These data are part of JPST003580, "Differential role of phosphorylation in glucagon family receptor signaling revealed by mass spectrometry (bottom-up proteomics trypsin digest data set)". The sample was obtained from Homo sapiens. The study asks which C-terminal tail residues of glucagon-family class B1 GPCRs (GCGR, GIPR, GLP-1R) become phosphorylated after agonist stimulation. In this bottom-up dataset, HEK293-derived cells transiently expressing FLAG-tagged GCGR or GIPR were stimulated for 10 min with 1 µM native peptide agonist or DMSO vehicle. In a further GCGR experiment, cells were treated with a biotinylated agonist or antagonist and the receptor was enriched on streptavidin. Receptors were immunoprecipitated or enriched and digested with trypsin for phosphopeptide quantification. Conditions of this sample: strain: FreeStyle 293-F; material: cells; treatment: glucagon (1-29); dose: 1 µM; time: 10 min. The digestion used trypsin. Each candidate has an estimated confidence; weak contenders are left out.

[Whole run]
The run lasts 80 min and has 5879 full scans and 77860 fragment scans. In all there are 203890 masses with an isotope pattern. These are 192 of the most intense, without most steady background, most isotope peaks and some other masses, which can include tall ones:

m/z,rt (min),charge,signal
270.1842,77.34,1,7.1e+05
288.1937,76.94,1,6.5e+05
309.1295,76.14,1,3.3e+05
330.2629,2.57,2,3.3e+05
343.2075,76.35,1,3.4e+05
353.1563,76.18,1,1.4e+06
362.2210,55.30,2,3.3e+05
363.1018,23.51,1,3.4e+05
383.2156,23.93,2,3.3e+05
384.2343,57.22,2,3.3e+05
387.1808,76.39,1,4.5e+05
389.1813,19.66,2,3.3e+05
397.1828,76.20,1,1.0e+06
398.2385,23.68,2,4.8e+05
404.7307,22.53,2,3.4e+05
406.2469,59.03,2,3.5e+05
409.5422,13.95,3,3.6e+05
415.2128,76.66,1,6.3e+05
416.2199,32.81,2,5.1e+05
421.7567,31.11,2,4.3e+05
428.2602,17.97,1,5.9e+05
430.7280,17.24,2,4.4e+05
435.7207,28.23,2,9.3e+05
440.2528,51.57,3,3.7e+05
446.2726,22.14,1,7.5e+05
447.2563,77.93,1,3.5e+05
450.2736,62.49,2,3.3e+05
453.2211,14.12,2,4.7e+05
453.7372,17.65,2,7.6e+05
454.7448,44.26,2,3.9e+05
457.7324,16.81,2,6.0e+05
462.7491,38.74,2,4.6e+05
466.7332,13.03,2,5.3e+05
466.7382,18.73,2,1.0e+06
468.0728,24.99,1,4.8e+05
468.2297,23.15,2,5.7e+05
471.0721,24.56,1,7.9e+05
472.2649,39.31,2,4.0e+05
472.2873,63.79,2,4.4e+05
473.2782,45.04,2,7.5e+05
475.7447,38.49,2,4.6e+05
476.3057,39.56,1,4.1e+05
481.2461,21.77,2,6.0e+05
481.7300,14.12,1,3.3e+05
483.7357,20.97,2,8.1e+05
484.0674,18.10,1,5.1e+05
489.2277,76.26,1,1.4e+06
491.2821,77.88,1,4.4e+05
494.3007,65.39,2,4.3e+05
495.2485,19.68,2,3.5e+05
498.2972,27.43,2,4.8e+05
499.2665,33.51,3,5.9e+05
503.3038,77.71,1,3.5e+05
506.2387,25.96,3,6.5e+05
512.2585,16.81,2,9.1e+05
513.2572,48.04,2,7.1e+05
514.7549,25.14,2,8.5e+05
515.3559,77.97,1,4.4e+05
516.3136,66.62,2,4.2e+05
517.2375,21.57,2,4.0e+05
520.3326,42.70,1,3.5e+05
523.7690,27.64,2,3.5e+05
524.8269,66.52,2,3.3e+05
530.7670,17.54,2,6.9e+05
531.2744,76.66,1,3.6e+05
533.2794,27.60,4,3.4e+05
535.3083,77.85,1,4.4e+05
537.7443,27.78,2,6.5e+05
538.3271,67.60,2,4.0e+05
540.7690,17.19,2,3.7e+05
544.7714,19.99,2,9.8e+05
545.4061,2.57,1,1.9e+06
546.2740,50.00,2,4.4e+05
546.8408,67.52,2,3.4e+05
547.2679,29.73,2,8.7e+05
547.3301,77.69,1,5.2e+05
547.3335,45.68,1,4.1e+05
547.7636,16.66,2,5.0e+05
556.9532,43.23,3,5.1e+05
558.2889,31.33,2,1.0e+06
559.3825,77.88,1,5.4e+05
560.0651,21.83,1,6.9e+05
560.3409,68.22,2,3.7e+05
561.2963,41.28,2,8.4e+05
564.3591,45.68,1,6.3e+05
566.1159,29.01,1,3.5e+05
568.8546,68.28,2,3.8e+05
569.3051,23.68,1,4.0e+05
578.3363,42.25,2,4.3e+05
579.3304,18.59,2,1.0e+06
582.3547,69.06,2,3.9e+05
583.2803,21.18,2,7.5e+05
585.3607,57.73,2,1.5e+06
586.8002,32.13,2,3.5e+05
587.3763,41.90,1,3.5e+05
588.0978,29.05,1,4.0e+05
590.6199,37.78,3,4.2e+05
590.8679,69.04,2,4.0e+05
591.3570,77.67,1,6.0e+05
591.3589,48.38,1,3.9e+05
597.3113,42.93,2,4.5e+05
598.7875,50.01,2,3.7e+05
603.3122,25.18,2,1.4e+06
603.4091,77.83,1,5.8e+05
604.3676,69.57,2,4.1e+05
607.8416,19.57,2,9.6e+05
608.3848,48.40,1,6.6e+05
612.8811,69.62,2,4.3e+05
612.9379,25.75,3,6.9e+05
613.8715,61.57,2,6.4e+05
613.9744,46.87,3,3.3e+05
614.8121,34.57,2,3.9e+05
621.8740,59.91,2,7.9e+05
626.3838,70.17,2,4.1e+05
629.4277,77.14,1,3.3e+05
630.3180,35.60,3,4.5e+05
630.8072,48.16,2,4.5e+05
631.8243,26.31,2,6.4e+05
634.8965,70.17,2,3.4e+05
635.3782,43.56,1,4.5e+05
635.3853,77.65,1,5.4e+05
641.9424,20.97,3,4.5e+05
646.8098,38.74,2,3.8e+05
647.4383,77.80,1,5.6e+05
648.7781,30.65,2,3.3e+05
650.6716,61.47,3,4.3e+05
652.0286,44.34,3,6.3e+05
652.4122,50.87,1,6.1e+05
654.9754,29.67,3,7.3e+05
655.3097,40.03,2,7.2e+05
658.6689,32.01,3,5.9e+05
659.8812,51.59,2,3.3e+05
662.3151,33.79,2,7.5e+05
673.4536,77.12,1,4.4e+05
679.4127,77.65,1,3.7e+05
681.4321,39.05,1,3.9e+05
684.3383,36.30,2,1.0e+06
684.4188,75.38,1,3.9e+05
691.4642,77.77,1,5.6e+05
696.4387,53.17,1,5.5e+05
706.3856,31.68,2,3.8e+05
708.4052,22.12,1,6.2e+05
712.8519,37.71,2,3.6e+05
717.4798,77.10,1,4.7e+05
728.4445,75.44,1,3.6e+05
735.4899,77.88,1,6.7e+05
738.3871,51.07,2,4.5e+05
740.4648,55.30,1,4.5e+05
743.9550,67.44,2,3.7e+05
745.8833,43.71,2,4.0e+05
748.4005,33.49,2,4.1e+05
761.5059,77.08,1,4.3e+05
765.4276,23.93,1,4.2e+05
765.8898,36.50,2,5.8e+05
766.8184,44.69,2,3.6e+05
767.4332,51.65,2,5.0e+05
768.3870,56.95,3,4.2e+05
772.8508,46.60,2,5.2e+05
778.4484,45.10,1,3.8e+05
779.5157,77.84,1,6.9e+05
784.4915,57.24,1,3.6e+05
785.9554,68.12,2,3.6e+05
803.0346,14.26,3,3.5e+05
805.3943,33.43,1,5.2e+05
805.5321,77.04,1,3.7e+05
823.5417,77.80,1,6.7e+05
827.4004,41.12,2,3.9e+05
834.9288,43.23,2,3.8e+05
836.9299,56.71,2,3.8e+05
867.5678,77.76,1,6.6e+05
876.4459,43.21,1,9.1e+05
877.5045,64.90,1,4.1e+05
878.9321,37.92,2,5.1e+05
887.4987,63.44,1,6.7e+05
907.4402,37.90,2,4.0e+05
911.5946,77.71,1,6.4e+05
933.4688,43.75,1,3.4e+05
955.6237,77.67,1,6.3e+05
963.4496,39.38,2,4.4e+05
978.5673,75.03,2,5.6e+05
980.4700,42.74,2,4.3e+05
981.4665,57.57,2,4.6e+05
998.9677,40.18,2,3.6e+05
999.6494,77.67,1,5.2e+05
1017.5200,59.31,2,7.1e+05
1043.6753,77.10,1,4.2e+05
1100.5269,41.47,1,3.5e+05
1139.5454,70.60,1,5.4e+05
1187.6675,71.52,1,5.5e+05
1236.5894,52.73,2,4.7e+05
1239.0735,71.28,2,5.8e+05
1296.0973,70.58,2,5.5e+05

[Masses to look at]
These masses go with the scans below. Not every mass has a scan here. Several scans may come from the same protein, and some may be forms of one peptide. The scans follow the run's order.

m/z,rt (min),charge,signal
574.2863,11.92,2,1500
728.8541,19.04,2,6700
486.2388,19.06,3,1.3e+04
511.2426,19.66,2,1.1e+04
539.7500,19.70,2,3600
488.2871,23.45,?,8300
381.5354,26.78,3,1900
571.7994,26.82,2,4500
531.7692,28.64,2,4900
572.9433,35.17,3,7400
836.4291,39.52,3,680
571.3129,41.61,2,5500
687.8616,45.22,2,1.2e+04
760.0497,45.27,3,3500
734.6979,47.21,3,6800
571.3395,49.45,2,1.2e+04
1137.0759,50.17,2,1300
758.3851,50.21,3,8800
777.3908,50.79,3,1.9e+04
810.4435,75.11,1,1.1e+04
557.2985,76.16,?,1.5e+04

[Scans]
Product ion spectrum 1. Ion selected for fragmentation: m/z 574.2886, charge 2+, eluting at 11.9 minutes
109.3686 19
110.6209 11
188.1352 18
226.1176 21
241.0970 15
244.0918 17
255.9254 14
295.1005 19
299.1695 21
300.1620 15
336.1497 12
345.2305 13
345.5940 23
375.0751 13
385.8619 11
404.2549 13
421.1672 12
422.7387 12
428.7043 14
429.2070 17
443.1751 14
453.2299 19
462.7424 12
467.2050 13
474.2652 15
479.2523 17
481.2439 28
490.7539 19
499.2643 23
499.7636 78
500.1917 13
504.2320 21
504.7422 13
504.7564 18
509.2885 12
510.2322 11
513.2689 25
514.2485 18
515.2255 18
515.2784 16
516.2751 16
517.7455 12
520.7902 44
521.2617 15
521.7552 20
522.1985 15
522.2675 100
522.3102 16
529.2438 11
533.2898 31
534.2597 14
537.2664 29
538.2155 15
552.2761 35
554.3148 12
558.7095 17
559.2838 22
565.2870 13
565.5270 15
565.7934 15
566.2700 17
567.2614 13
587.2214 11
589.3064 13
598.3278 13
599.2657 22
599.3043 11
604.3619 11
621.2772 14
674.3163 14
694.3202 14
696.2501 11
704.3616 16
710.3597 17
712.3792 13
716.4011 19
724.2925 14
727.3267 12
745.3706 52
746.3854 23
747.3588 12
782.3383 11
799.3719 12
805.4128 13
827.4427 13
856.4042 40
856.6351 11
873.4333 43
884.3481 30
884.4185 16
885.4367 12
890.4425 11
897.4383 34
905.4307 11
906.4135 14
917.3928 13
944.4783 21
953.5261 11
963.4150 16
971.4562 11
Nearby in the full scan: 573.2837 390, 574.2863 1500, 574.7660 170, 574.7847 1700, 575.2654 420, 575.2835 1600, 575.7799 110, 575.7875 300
Assignment: (cam)-ERTTEEVAR, very weak or E(cam)RTTEEVAR, very weak
These differ only in where the modification sits.
From: Nestin (NES, P48681), if the peptide is right
Ions assigned for the first candidate: 345.2305 = y3, 474.2652 = y4, 565.2870 = precursor-H2O^2+, 565.7934 = precursor-H2O^2+ isotope, 674.3163 = b5, 704.3616 = y6, 805.4128 = y7, 884.4185 = b7-H2O, 944.4783 = y8-NH3

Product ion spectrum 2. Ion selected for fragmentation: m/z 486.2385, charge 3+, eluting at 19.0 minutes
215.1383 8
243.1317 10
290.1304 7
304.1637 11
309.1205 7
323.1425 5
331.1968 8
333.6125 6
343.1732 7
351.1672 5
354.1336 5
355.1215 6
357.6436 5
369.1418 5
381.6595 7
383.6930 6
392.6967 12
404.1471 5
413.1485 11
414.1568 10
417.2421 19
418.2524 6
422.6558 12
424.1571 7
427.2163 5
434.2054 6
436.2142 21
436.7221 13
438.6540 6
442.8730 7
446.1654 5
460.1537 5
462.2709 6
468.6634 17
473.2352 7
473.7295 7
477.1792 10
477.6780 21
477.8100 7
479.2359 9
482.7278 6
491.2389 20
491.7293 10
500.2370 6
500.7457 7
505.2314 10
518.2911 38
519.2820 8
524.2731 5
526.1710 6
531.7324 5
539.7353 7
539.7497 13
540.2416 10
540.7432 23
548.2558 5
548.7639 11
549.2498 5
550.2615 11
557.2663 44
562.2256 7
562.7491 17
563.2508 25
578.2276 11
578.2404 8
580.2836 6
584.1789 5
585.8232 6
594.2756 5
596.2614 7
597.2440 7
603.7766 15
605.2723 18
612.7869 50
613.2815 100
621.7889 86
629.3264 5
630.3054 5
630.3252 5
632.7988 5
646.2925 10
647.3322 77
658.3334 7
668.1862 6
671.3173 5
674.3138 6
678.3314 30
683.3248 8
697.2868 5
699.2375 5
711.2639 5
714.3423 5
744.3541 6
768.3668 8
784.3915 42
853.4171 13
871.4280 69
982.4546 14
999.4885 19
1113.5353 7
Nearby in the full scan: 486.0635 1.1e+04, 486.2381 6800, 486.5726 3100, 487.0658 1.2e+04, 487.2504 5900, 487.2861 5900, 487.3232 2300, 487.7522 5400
Assignment: TLENQSHETLER, very strong
From: Nestin (NES, P48681)
Ions assigned: 215.1383 = b2, 243.1317 = internal-LE, 304.1637 = y2, 383.6930 = y6-H2O^2+, 392.6967 = y6^2+, 417.2421 = y3, 427.2163 = y7-H2O^2+, 436.2142 = y7^2+, 491.2389 = y8-H2O^2+, 491.7293 = y8-NH3^2+, 500.2370 = y8^2+, 518.2911 = y4, 548.2558 = y9-H2O^2+, 548.7639 = y9-NH3^2+, 557.2663 = y9^2+, 612.7869 = y10-H2O^2+, 613.2815 = y10-NH3^2+, 621.7889 = y10^2+, 629.3264 = y5-H2O, 630.3054 = y5-NH3, 632.7988 = b11-H2O^2+, 647.3322 = y5, 678.3314 = y11^2+, 784.3915 = y6, 853.4171 = y7-H2O, 871.4280 = y7, 982.4546 = y8-NH3, 999.4885 = y8, 1113.5353 = y9

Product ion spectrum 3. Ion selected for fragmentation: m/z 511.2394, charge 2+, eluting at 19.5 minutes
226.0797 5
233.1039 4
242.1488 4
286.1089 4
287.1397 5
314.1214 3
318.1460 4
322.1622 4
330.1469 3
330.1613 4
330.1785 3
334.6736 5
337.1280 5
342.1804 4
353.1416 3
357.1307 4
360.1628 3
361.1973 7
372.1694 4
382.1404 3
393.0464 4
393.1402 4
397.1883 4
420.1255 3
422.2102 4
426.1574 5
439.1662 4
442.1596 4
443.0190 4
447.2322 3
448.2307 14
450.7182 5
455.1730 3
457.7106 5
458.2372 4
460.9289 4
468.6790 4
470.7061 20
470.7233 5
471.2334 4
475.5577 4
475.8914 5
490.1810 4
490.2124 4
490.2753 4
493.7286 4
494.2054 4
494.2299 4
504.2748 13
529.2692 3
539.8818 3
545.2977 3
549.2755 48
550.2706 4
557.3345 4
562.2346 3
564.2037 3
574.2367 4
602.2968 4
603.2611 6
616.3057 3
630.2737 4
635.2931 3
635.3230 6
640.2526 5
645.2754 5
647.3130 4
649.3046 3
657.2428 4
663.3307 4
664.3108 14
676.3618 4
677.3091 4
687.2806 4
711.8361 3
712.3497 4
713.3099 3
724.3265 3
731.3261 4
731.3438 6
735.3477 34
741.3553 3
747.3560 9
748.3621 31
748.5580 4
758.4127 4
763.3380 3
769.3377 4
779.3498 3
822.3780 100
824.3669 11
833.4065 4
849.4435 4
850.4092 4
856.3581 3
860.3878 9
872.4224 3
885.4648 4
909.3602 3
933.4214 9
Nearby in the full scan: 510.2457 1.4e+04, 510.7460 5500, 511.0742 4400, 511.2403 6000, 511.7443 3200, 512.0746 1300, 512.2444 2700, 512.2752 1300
Assignment: AQSADTSWR, very strong
From: Nestin (NES, P48681)
Ions assigned: 287.1397 = b3, 361.1973 = y2, 448.2307 = y3, 549.2755 = y4, 574.2367 = b6, 664.3108 = y5, 735.3477 = y6, 822.3780 = y7, 933.4214 = y8-NH3

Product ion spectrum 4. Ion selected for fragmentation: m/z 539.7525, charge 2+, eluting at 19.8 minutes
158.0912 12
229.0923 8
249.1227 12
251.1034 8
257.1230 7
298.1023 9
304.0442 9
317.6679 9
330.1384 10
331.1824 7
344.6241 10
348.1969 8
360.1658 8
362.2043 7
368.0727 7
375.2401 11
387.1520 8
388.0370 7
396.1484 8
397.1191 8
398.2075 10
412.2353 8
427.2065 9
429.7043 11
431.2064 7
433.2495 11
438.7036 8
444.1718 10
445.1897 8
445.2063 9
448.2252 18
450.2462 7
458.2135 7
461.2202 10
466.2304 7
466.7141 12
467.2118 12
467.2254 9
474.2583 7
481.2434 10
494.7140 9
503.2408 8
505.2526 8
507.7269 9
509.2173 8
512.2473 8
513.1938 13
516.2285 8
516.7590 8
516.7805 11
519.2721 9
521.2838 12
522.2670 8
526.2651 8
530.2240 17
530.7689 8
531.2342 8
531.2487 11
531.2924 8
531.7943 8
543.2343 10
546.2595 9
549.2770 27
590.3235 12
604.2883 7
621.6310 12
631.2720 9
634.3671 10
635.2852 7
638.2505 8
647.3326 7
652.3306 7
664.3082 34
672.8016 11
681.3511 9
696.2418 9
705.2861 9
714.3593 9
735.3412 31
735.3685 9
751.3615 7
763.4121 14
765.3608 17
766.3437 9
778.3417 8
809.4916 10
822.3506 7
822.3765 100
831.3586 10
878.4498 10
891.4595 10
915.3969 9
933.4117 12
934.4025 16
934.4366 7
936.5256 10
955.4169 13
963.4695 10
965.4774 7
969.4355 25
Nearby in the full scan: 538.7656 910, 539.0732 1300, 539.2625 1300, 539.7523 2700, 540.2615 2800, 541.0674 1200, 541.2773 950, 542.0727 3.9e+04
Compared with scan 3, this peptide measures about 57.03 Da heavier. The peaks in common include scan 3's y3, y4, y5, y6 and y7. Shifted by that mass: that scan's b6 to 631.2720.
Assignment: (cam)-AQSADTSWR, moderate
From: Nestin (NES, P48681), if the peptide is right
Ions assigned: 158.0912 = y1-NH3, 257.1230 = b2, 431.2064 = y3-NH3, 448.2252 = y3, 466.7141 = y8-H2O^2+, 467.2118 = y8-NH3^2+, 513.1938 = b5-NH3, 530.2240 = b5, 531.2342 = precursor-NH3^2+, 549.2770 = y4, 631.2720 = b6, 664.3082 = y5, 735.3412 = y6, 822.3765 = y7, 933.4117 = y8-NH3

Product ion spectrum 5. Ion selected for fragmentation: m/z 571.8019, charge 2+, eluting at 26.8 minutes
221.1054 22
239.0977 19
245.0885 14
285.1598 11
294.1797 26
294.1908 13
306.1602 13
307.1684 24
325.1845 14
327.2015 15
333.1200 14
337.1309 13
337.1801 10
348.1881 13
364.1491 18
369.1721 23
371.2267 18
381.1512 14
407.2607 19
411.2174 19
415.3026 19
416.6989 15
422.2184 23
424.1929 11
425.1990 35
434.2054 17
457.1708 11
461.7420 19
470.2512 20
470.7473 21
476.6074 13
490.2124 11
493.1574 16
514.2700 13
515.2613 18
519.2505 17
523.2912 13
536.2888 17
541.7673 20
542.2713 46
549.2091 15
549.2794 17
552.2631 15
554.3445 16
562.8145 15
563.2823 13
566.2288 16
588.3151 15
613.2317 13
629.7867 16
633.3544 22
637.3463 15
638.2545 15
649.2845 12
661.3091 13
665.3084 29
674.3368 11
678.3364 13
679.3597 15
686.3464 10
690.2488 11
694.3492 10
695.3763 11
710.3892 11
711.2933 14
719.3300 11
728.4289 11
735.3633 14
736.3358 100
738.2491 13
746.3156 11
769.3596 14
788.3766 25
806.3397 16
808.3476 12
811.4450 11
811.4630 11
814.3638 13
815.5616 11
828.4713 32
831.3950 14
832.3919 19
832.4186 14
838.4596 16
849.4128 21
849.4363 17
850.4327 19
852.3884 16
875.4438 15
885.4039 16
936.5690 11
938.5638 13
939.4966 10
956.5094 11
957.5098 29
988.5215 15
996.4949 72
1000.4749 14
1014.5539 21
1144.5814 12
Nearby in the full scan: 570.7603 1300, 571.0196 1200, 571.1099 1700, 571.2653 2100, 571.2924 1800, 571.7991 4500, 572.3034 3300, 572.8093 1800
Assignment: ANEHNVALFK, very strong
From: Importin-5 (IPO5, O00410)
Ions assigned: 294.1797 = y2, 381.1512 = internal-NEH, 407.2607 = y3, 416.6989 = b8-NH3^2+, 470.2512 = y8-H2O^2+, 470.7473 = y8-NH3^2+, 536.2888 = y9^2+, 549.2091 = b5-NH3, 563.2823 = precursor-NH3^2+, 566.2288 = b5, 665.3084 = b6, 736.3358 = b7, 811.4450 = y7-NH3, 828.4713 = y7, 831.3950 = b8-H2O, 832.3919 = b8-NH3, 849.4128 = b8, 939.4966 = y8-H2O, 957.5098 = y8, 996.4949 = b9

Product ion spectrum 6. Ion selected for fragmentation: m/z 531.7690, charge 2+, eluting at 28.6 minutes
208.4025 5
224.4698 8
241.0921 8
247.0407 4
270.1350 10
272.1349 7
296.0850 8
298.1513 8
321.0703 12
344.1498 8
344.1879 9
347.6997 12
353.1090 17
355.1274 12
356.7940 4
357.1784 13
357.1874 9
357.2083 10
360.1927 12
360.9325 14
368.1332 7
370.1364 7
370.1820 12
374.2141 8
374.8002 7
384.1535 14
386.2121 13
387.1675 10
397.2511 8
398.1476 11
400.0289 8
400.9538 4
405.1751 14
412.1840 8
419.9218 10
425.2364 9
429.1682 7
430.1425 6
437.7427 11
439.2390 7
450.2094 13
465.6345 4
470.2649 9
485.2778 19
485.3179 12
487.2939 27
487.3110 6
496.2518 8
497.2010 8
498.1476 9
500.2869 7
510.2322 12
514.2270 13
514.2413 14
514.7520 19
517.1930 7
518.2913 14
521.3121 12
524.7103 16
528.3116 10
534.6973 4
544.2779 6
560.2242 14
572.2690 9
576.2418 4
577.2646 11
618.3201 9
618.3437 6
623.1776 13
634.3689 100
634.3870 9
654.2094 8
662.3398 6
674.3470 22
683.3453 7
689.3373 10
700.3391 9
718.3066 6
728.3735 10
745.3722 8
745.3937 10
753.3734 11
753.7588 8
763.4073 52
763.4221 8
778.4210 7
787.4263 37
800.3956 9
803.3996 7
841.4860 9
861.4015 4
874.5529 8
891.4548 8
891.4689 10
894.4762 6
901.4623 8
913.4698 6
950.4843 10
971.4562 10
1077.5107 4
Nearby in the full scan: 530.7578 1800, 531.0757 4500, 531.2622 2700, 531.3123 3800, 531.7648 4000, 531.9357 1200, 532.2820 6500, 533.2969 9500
Assignment: (cam)-NQEFLQAR, strong
From: Nestin (NES, P48681)
Ions assigned: 272.1349 = a2, 357.1874 = y3-NH3, 374.2141 = y3, 387.1675 = internal-QEF-H2O, 405.1751 = internal-QEF, 429.1682 = b3, 470.2649 = y4-NH3, 487.2939 = y4, 576.2418 = b4, 634.3689 = y5, 689.3373 = b5, 745.3937 = y6-H2O, 763.4073 = y6, 891.4689 = y7

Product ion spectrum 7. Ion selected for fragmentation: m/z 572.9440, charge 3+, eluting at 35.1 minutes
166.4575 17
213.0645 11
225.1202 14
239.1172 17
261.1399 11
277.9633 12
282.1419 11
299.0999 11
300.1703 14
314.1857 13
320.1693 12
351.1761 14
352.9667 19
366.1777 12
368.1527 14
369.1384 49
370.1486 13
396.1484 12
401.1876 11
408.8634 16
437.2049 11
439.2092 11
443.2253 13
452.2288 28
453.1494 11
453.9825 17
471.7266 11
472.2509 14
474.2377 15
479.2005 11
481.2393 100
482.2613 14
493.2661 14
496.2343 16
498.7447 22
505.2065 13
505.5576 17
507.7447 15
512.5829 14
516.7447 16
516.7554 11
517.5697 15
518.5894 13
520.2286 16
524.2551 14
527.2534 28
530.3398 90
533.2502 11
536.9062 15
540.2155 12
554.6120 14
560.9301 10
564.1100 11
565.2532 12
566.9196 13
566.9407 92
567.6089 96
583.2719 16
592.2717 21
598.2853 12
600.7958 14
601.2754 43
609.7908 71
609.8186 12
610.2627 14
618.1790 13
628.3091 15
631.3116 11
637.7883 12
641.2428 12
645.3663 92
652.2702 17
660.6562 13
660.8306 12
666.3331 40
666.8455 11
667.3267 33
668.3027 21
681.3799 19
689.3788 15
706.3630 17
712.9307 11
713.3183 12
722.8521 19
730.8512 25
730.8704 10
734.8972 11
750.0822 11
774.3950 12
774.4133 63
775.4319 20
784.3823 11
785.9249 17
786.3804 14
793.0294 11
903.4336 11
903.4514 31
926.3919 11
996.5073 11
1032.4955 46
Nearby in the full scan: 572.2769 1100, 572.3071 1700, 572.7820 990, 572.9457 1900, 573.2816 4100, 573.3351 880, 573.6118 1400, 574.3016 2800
Assignment: QQEIWEEEDLNRK, very strong
From: Nestin (NES, P48681)
Ions assigned: 300.1703 = internal-IW, 314.1857 = y5-H2O^2+, 368.1527 = b3-H2O, 369.1384 = b3-NH3, 443.2253 = y7-H2O^2+, 452.2288 = y7^2+, 481.2393 = b4-H2O, 507.7447 = y8-H2O^2+, 516.7554 = y8^2+, 530.3398 = y4, 566.9407 = precursor-H2O^3+, 601.2754 = y9-NH3^2+, 609.7908 = y9^2+, 645.3663 = y5, 666.3331 = y10^2+, 668.3027 = b5-NH3, 730.8512 = y11^2+, 774.4133 = y6, 903.4514 = y7, 926.3919 = b7-NH3, 1032.4955 = y8

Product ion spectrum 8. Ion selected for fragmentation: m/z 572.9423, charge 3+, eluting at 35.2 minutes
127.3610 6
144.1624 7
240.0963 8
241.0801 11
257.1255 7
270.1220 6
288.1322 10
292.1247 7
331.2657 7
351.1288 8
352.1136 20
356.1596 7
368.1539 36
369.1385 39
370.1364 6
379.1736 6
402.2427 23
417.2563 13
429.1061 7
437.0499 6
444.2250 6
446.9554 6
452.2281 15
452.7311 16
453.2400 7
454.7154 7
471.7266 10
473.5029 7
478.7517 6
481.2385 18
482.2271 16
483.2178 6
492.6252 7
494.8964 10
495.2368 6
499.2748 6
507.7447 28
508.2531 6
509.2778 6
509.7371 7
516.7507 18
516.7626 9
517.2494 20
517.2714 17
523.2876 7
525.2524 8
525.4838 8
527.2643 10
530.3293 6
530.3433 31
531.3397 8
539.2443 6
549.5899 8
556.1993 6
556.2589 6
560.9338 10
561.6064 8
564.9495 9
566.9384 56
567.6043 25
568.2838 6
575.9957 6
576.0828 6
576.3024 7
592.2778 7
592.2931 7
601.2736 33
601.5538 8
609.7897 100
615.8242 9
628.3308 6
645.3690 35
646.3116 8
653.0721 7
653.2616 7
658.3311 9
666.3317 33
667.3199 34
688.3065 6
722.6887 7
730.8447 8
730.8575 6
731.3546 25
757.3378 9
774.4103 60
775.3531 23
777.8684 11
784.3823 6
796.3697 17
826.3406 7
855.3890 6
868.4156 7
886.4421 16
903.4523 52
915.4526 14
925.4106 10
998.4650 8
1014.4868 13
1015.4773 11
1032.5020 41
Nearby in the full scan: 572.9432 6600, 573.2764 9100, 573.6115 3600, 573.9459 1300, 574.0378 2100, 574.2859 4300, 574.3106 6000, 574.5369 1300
Same precursor as scan 7 and at about the same time. The peaks in common include scan 7's y6, y7, y7^2+, y8, y8^2+, y9^2+, y10^2+ and y11^2+.
Assignment: QQEIWEEEDLNRK, very strong
From: Nestin (NES, P48681)
Ions assigned: 240.0963 = b2-NH3, 257.1255 = b2, 368.1539 = b3-H2O, 369.1385 = b3-NH3, 417.2563 = y3, 452.2281 = y7^2+, 452.7311 = y7^2+ isotope, 481.2385 = b4-H2O, 482.2271 = b4-NH3, 507.7447 = y8-H2O^2+, 516.7507 = y8^2+, 517.2494 = y8^2+ isotope, 530.3433 = y4, 566.9384 = precursor-H2O^3+, 601.2736 = y9-NH3^2+, 609.7897 = y9^2+, 645.3690 = y5, 666.3317 = y10^2+, 667.3199 = b5-H2O, 730.8575 = y11^2+, 774.4103 = y6, 796.3697 = b6-H2O, 903.4523 = y7, 925.4106 = b7-H2O, 1014.4868 = y8-H2O, 1015.4773 = y8-NH3, 1032.5020 = y8

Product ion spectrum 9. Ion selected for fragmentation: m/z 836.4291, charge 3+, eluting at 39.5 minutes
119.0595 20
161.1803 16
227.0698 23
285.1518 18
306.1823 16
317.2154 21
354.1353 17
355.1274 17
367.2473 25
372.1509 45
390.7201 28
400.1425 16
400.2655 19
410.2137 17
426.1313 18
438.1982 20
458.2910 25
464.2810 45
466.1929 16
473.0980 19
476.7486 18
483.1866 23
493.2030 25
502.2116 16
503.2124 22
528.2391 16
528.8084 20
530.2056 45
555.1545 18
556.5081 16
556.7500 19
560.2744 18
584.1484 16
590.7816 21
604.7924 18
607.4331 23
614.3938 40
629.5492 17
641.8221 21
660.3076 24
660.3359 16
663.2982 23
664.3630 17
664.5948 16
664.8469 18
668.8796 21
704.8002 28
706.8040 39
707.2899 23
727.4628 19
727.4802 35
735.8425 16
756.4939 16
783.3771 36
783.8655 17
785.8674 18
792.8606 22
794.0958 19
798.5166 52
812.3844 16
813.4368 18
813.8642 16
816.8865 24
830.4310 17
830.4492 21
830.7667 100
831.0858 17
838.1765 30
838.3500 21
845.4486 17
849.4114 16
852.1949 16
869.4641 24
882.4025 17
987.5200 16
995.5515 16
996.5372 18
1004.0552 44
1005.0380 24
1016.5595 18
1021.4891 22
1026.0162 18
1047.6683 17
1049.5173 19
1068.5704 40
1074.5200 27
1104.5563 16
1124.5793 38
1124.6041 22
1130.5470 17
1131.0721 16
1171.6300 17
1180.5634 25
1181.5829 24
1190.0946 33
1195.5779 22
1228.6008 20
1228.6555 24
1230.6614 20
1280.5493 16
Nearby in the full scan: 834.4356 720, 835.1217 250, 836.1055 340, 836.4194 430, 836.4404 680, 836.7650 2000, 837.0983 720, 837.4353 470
Assignment: ENQEPLRSPEVGDEEALRPLTK, very strong
From: Nestin (NES, P48681)
Ions assigned: 227.0698 = b2-NH3, 354.1353 = b3-H2O, 355.1274 = b3-NH3, 367.2473 = internal-PLR, 372.1509 = b3, 458.2910 = y4, 464.2810 = y8^2+, 483.1866 = b4-H2O, 528.8084 = y9^2+, 590.7816 = b10^2+, 614.3938 = y5, 660.3076 = b12-NH3^2+, 664.3630 = y12^2+, 727.4802 = y6, 798.5166 = y7, 830.4310 = precursor-H2O^3+, 830.7667 = precursor-NH3^3+, 849.4114 = b7-H2O, 882.4025 = b16-NH3^2+, 995.5515 = y18-NH3^2+, 1004.0552 = y18^2+, 1068.5704 = y19^2+, 1130.5470 = b20^2+, 1171.6300 = y10, 1180.5634 = b10, 1228.6555 = y11

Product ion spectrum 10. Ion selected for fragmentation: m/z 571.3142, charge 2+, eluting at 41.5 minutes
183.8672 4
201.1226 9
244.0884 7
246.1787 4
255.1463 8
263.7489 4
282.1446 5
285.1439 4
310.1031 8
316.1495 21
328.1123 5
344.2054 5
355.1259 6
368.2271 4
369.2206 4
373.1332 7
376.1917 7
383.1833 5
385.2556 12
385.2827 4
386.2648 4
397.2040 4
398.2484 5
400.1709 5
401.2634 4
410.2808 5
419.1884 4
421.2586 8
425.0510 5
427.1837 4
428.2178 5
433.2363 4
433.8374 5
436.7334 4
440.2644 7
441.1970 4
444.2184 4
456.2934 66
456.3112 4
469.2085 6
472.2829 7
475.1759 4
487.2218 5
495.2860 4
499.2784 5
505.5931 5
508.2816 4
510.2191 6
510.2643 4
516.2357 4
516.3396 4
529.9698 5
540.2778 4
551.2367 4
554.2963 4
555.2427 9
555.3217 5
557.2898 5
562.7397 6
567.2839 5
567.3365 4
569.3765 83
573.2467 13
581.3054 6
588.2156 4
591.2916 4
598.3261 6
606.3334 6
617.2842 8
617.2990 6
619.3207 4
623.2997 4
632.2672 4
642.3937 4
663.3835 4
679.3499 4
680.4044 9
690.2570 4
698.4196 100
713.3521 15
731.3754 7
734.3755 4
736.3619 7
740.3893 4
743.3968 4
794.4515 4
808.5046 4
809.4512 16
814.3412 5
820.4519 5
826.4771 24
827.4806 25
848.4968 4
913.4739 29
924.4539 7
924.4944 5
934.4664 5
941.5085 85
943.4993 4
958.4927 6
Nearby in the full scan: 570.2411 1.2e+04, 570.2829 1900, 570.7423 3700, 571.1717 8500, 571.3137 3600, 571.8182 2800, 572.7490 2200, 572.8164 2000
Assignment: SLDQEIARPL, very strong
From: Nestin (NES, P48681)
Ions assigned: 201.1226 = b2, 316.1495 = b3, 355.1259 = internal-DQE-H2O, 368.2271 = y3-NH3, 373.1332 = internal-DQE, 385.2556 = y3, 427.1837 = b4-NH3, 456.2934 = y4, 555.2427 = b5-H2O, 569.3765 = y5, 573.2467 = b5, 680.4044 = y6-H2O, 698.4196 = y6, 809.4512 = y7-NH3, 826.4771 = y7, 827.4806 = y7 isotope, 913.4739 = b8, 941.5085 = y8

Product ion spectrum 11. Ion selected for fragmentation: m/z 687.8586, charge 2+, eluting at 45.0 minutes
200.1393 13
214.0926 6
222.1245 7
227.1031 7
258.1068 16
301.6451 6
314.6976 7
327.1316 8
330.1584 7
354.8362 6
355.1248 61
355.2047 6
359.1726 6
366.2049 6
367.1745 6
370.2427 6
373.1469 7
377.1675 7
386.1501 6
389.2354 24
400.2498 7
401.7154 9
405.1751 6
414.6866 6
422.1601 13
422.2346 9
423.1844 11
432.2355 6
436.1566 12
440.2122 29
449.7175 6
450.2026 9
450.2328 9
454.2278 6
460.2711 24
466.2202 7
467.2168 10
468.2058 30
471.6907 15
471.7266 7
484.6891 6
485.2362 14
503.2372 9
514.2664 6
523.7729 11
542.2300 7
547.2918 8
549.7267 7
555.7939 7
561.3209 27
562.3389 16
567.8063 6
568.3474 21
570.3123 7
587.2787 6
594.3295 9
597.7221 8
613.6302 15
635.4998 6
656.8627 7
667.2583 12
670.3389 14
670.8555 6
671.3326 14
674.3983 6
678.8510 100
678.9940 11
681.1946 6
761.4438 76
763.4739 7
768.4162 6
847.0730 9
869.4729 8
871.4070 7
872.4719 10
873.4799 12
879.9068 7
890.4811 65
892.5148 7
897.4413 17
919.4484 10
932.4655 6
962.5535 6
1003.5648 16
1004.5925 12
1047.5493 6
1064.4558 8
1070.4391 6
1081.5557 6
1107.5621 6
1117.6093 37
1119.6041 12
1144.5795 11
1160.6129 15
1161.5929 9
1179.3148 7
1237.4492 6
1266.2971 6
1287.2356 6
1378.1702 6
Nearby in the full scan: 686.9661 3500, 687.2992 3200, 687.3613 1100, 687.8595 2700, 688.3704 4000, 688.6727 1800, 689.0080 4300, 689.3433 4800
Assignment: QENLESLTALEK, very strong
From: Nestin (NES, P48681)
Ions assigned: 258.1068 = b2, 355.1248 = b3-NH3, 389.2354 = y3, 460.2711 = y4, 467.2168 = b4-H2O, 468.2058 = b4-NH3, 485.2362 = b4, 561.3209 = y5, 674.3983 = y6, 678.8510 = precursor-H2O^2+, 761.4438 = y7, 872.4719 = y8-H2O, 890.4811 = y8, 897.4413 = b8-H2O, 1003.5648 = y9, 1081.5557 = b10-H2O, 1117.6093 = y10

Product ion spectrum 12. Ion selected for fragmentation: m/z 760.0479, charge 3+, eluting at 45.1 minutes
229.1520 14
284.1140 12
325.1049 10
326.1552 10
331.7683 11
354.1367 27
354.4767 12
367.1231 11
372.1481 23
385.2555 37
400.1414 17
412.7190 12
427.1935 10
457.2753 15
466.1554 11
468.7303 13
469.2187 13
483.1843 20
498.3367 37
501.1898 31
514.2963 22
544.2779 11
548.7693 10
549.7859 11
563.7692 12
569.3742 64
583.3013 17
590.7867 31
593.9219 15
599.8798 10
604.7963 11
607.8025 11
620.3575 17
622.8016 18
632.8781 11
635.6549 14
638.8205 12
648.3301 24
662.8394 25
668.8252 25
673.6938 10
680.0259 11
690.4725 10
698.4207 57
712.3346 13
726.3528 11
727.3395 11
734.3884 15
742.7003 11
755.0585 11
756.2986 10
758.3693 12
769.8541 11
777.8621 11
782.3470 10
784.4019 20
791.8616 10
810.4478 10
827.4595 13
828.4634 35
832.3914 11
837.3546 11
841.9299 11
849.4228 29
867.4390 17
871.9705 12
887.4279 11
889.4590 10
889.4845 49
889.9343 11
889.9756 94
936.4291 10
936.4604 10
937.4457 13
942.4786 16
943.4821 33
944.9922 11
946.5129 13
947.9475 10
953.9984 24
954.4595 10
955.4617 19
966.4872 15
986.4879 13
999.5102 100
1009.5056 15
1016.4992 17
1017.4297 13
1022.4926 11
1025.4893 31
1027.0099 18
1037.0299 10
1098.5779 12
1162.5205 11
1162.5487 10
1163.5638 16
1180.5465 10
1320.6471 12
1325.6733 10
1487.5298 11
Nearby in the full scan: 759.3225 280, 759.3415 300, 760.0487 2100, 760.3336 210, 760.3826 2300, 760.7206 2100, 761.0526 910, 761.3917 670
Relative to scan 9, the neutral mass is about 229.14 Da lighter. Shared peaks include that scan's b3, b10 and b10^2+. Shifted by that mass: scan 9's y4 to 229.1520 (y2 here), y5 to 385.2555 (y3 here), y6 to 498.3367 (y4 here), y7 to 569.3742 (y5 here), y10 to 942.4786 (y8 here).
Assignment: ENQEPLRSPEVGDEEALRPL, very strong
From: Nestin (NES, P48681)
Ions assigned: 229.1520 = y2, 354.1367 = b3-H2O, 372.1481 = b3, 385.2555 = y3, 468.7303 = b8-H2O^2+, 469.2187 = b8-NH3^2+, 483.1843 = b4-H2O, 498.3367 = y4, 501.1898 = b4, 549.7859 = y10^2+, 569.3742 = y5, 590.7867 = b10^2+, 662.8394 = y12^2+, 668.8252 = b12^2+, 698.4207 = y6, 726.3528 = b13^2+, 782.3470 = b14-NH3^2+, 784.4019 = y14^2+, 810.4478 = y7-NH3, 827.4595 = y7, 849.4228 = b7-H2O, 867.4390 = b7, 889.4845 = y16^2+, 936.4604 = b8-H2O, 937.4457 = b8-NH3, 942.4786 = y8, 944.9922 = y17-H2O^2+, 953.9984 = y17^2+, 954.4595 = b8, 999.5102 = y9, 1009.5056 = y18-NH3^2+, 1016.4992 = b18-H2O^2+, 1025.4893 = b18^2+, 1098.5779 = y10, 1162.5487 = b10-H2O, 1180.5465 = b10

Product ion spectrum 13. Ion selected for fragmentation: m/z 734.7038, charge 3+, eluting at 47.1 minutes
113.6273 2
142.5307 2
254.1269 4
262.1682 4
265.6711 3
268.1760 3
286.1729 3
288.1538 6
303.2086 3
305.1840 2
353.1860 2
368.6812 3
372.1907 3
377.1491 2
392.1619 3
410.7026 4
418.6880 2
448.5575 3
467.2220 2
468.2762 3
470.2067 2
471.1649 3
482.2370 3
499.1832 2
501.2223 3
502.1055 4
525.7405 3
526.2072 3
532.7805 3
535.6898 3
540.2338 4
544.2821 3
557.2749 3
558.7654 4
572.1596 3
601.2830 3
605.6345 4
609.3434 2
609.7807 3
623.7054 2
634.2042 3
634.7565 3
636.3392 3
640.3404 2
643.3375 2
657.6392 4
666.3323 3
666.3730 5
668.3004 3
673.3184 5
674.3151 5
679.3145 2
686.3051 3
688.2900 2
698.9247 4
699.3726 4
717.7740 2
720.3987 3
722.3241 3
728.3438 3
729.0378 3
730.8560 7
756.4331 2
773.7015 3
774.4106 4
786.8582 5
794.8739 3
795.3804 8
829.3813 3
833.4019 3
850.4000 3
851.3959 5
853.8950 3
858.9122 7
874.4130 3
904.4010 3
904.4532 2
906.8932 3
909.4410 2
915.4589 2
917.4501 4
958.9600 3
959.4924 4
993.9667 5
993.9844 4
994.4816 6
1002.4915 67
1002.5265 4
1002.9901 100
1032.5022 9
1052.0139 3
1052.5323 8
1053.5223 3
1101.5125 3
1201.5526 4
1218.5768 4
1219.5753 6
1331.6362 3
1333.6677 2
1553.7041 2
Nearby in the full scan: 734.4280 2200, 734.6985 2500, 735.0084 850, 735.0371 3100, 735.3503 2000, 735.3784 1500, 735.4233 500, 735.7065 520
Relative to scan 7, the neutral mass is about 485.28 Da heavier. Shared peaks include that scan's y6, y8, y9^2+, y10^2+ and y11^2+.
Assignment: VVSSLQQEIWEEEDLNRK, very strong
From: Nestin (NES, P48681)
Ions assigned: 265.6711 = y4^2+, 286.1729 = b3, 288.1538 = internal-SSL, 303.2086 = y2, 468.2762 = b5-H2O, 601.2830 = y9-NH3^2+, 609.7807 = y9^2+, 666.3323 = y10^2+, 729.0378 = precursor-NH3^3+, 730.8560 = y11^2+, 774.4106 = y6, 794.8739 = y12^2+, 850.4000 = y13-NH3^2+, 858.9122 = y13^2+, 915.4589 = y14^2+, 958.9600 = y15^2+, 993.9667 = y16-NH3^2+, 1002.4915 = y16^2+, 1002.9901 = y16^2+ isotope, 1032.5022 = y8, 1052.0139 = y17^2+, 1201.5526 = y9-NH3, 1218.5768 = y9, 1331.6362 = y10

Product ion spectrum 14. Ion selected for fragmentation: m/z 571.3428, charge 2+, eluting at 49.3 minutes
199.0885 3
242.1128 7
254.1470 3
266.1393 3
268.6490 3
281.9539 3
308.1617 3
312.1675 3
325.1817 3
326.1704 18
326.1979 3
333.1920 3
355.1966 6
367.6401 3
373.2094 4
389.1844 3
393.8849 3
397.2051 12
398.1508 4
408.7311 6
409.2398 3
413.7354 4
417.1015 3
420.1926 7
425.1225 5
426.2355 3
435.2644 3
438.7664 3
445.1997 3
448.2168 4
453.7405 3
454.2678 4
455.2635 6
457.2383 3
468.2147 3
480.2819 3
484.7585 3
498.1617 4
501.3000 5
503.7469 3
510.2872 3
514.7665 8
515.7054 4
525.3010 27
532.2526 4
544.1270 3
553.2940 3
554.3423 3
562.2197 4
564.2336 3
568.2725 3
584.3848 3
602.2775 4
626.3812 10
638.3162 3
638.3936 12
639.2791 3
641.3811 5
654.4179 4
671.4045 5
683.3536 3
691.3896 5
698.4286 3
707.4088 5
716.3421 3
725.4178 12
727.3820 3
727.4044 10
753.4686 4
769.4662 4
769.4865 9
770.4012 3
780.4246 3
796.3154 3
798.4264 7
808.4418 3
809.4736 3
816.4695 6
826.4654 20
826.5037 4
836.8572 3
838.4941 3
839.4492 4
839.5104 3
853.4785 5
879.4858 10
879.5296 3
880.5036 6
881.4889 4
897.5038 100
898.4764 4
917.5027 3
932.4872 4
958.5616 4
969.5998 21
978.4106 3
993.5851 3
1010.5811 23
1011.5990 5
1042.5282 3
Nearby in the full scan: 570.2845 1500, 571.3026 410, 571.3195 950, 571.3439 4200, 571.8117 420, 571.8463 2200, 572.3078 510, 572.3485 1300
Assignment: TASIKPEVALL, very strong
From: Importin-5 (IPO5, O00410)
Ions assigned: 242.1128 = b3-H2O, 308.1617 = internal-PEV-H2O, 326.1704 = internal-PEV, 355.1966 = b4-H2O, 373.2094 = b4, 397.2051 = internal-PEVA, 413.7354 = b8^2+, 454.2678 = internal-KPEV, 501.3000 = b5, 641.3811 = y6, 727.4044 = b7, 769.4865 = y7, 808.4418 = b8-H2O, 826.4654 = b8, 879.4858 = b9-H2O, 897.5038 = b9, 969.5998 = y9, 1010.5811 = b10

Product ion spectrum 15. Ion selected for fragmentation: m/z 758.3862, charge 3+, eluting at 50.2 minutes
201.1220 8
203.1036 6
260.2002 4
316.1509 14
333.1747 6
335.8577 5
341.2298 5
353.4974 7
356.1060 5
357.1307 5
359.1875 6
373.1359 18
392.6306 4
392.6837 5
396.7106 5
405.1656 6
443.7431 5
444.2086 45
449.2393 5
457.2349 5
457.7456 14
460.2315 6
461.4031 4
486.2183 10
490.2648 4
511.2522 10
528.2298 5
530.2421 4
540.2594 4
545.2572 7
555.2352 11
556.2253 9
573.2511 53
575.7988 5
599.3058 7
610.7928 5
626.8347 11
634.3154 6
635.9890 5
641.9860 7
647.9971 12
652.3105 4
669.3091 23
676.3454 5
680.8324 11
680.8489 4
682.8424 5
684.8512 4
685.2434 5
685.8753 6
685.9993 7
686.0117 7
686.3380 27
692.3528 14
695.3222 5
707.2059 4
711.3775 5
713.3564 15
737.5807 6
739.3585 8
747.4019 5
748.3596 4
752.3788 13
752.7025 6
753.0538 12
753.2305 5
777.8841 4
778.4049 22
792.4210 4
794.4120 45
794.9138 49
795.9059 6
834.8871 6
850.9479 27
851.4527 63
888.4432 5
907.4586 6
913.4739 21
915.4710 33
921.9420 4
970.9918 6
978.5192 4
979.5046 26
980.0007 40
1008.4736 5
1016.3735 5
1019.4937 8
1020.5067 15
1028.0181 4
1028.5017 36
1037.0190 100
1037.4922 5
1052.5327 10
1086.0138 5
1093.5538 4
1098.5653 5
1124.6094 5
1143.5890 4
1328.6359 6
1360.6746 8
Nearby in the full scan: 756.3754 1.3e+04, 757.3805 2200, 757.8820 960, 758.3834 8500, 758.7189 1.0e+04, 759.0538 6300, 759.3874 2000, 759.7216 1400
Compared with scan 10, the neutral mass is about 1131.52 Da heavier. Recurring here: scan 10's b2, b3, b5 and b8.
Assignment: SLDQEIARPLENENQEFLK, very strong
From: Nestin (NES, P48681)
Ions assigned: 201.1220 = b2, 260.2002 = y2, 316.1509 = b3, 341.2298 = internal-IAR, 373.1359 = internal-DQE, 444.2086 = b4, 457.2349 = b8^2+, 486.2183 = internal-LDQE, 511.2522 = y8^2+, 545.2572 = a5, 555.2352 = b5-H2O, 556.2253 = b5-NH3, 573.2511 = b5, 626.8347 = b11^2+, 669.3091 = b6-NH3, 680.8489 = y11^2+, 686.3380 = b6, 739.3585 = b7-H2O, 748.3596 = b13^2+, 752.3788 = precursor-H2O^3+, 752.7025 = precursor-NH3^3+, 778.4049 = y6, 794.4120 = y13^2+, 794.9138 = y13^2+ isotope, 850.9479 = y14^2+, 907.4586 = y7, 913.4739 = b8, 915.4710 = y15^2+, 970.9918 = y16-NH3^2+, 979.5046 = y16^2+, 980.0007 = y16^2+ isotope, 1028.0181 = y17-H2O^2+, 1028.5017 = y17-NH3^2+, 1037.0190 = y17^2+, 1093.5538 = y18^2+, 1360.6746 = y11

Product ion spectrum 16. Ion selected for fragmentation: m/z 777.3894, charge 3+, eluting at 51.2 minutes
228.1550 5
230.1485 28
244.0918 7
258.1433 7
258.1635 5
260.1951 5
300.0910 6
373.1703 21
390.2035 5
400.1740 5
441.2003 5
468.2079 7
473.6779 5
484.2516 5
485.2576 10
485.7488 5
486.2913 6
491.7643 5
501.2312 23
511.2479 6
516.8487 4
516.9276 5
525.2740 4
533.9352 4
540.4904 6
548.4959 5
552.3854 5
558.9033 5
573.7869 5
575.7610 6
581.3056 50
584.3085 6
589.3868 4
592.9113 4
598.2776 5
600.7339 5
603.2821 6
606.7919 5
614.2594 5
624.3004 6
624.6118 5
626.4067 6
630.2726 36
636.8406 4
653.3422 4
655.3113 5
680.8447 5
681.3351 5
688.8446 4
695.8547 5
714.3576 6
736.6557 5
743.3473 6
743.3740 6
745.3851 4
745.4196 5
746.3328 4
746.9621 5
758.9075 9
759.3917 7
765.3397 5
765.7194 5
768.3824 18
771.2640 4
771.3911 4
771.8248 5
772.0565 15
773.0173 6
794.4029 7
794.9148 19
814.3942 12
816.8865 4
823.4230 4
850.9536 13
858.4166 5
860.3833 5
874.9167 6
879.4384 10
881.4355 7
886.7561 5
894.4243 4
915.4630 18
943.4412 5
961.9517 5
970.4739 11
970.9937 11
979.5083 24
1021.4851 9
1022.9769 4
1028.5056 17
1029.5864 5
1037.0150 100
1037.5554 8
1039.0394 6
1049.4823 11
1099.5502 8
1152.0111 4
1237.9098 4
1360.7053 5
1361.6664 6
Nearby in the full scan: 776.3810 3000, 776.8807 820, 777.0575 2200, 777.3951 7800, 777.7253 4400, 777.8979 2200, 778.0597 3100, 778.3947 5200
Compared with scan 15, the neutral mass is about 57.01 Da heavier. The peaks in common include that scan's y2, y8^2+, y11^2+, y13^2+, y14^2+, y15^2+, y16^2+ and y17^2+. Moved by the same mass, divided by the ion's charge: scan 15's b3 to 373.1703, b4 to 501.2312, b5 to 630.2726, b6 to 743.3473, b8^2+ to 485.7488.
Assignment: (cam)-SLDQEIARPLENENQEFLK, moderate
From: Nestin (NES, P48681), if the peptide is right
Ions assigned: 230.1485 = a2, 244.0918 = internal-DQ, 258.1433 = b2, 260.1951 = y2, 373.1703 = b3, 390.2035 = internal-EFL, 485.7488 = b8^2+, 501.2312 = b4, 511.2479 = y8^2+, 525.2740 = b9-H2O^2+, 575.7610 = y9^2+, 630.2726 = b5, 680.8447 = y11^2+, 743.3473 = b6, 768.3824 = b13-NH3^2+, 771.3911 = precursor-H2O^3+, 794.4029 = y13^2+, 814.3942 = b7, 850.9536 = y14^2+, 915.4630 = y15^2+, 970.9937 = y16-NH3^2+, 979.5083 = y16^2+, 1021.4851 = y8, 1028.5056 = y17-NH3^2+, 1037.0150 = y17^2+

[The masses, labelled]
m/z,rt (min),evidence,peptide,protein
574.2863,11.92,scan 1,(cam)-ERTTEEVAR (only a guess),"NES, if the peptide is right"
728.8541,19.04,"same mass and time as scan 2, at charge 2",TLENQSHETLER,NES
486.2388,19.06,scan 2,TLENQSHETLER,NES
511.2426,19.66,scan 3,AQSADTSWR,NES
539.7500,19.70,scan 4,(cam)-AQSADTSWR (uncertain),"NES, if the peptide is right"
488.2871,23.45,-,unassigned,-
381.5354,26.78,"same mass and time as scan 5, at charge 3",ANEHNVALFK,IPO5
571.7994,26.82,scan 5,ANEHNVALFK,IPO5
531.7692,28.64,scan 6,(cam)-NQEFLQAR,NES
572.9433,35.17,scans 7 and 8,QQEIWEEEDLNRK,NES
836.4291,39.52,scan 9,ENQEPLRSPEVGDEEALRPLTK,NES
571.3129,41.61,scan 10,SLDQEIARPL,NES
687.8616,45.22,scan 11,QENLESLTALEK,NES
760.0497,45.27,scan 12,ENQEPLRSPEVGDEEALRPL,NES
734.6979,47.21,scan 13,VVSSLQQEIWEEEDLNRK,NES
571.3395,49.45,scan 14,TASIKPEVALL,IPO5
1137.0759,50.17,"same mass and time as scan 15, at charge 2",SLDQEIARPLENENQEFLK,NES
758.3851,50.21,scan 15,SLDQEIARPLENENQEFLK,NES
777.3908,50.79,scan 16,(cam)-SLDQEIARPLENENQEFLK (uncertain),"NES, if the peptide is right"
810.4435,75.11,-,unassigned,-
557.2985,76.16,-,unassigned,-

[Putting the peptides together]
- Scans 2, 3, 6, 7, 8, 9, 10, 11, 12, 13 and 15: 10 peptides of Nestin (NES, P48681). These scans cover residues 45-53, 374-381, 515-532, 559-570, 661-694 and 790-808 of its 1621 residues. Scans 1, 4 and 16 may belong here too.
- Scans 5 and 14: 2 peptides of Importin-5 (IPO5, O00410). These scans cover residues 203-212 and 633-643 of its 1097 residues.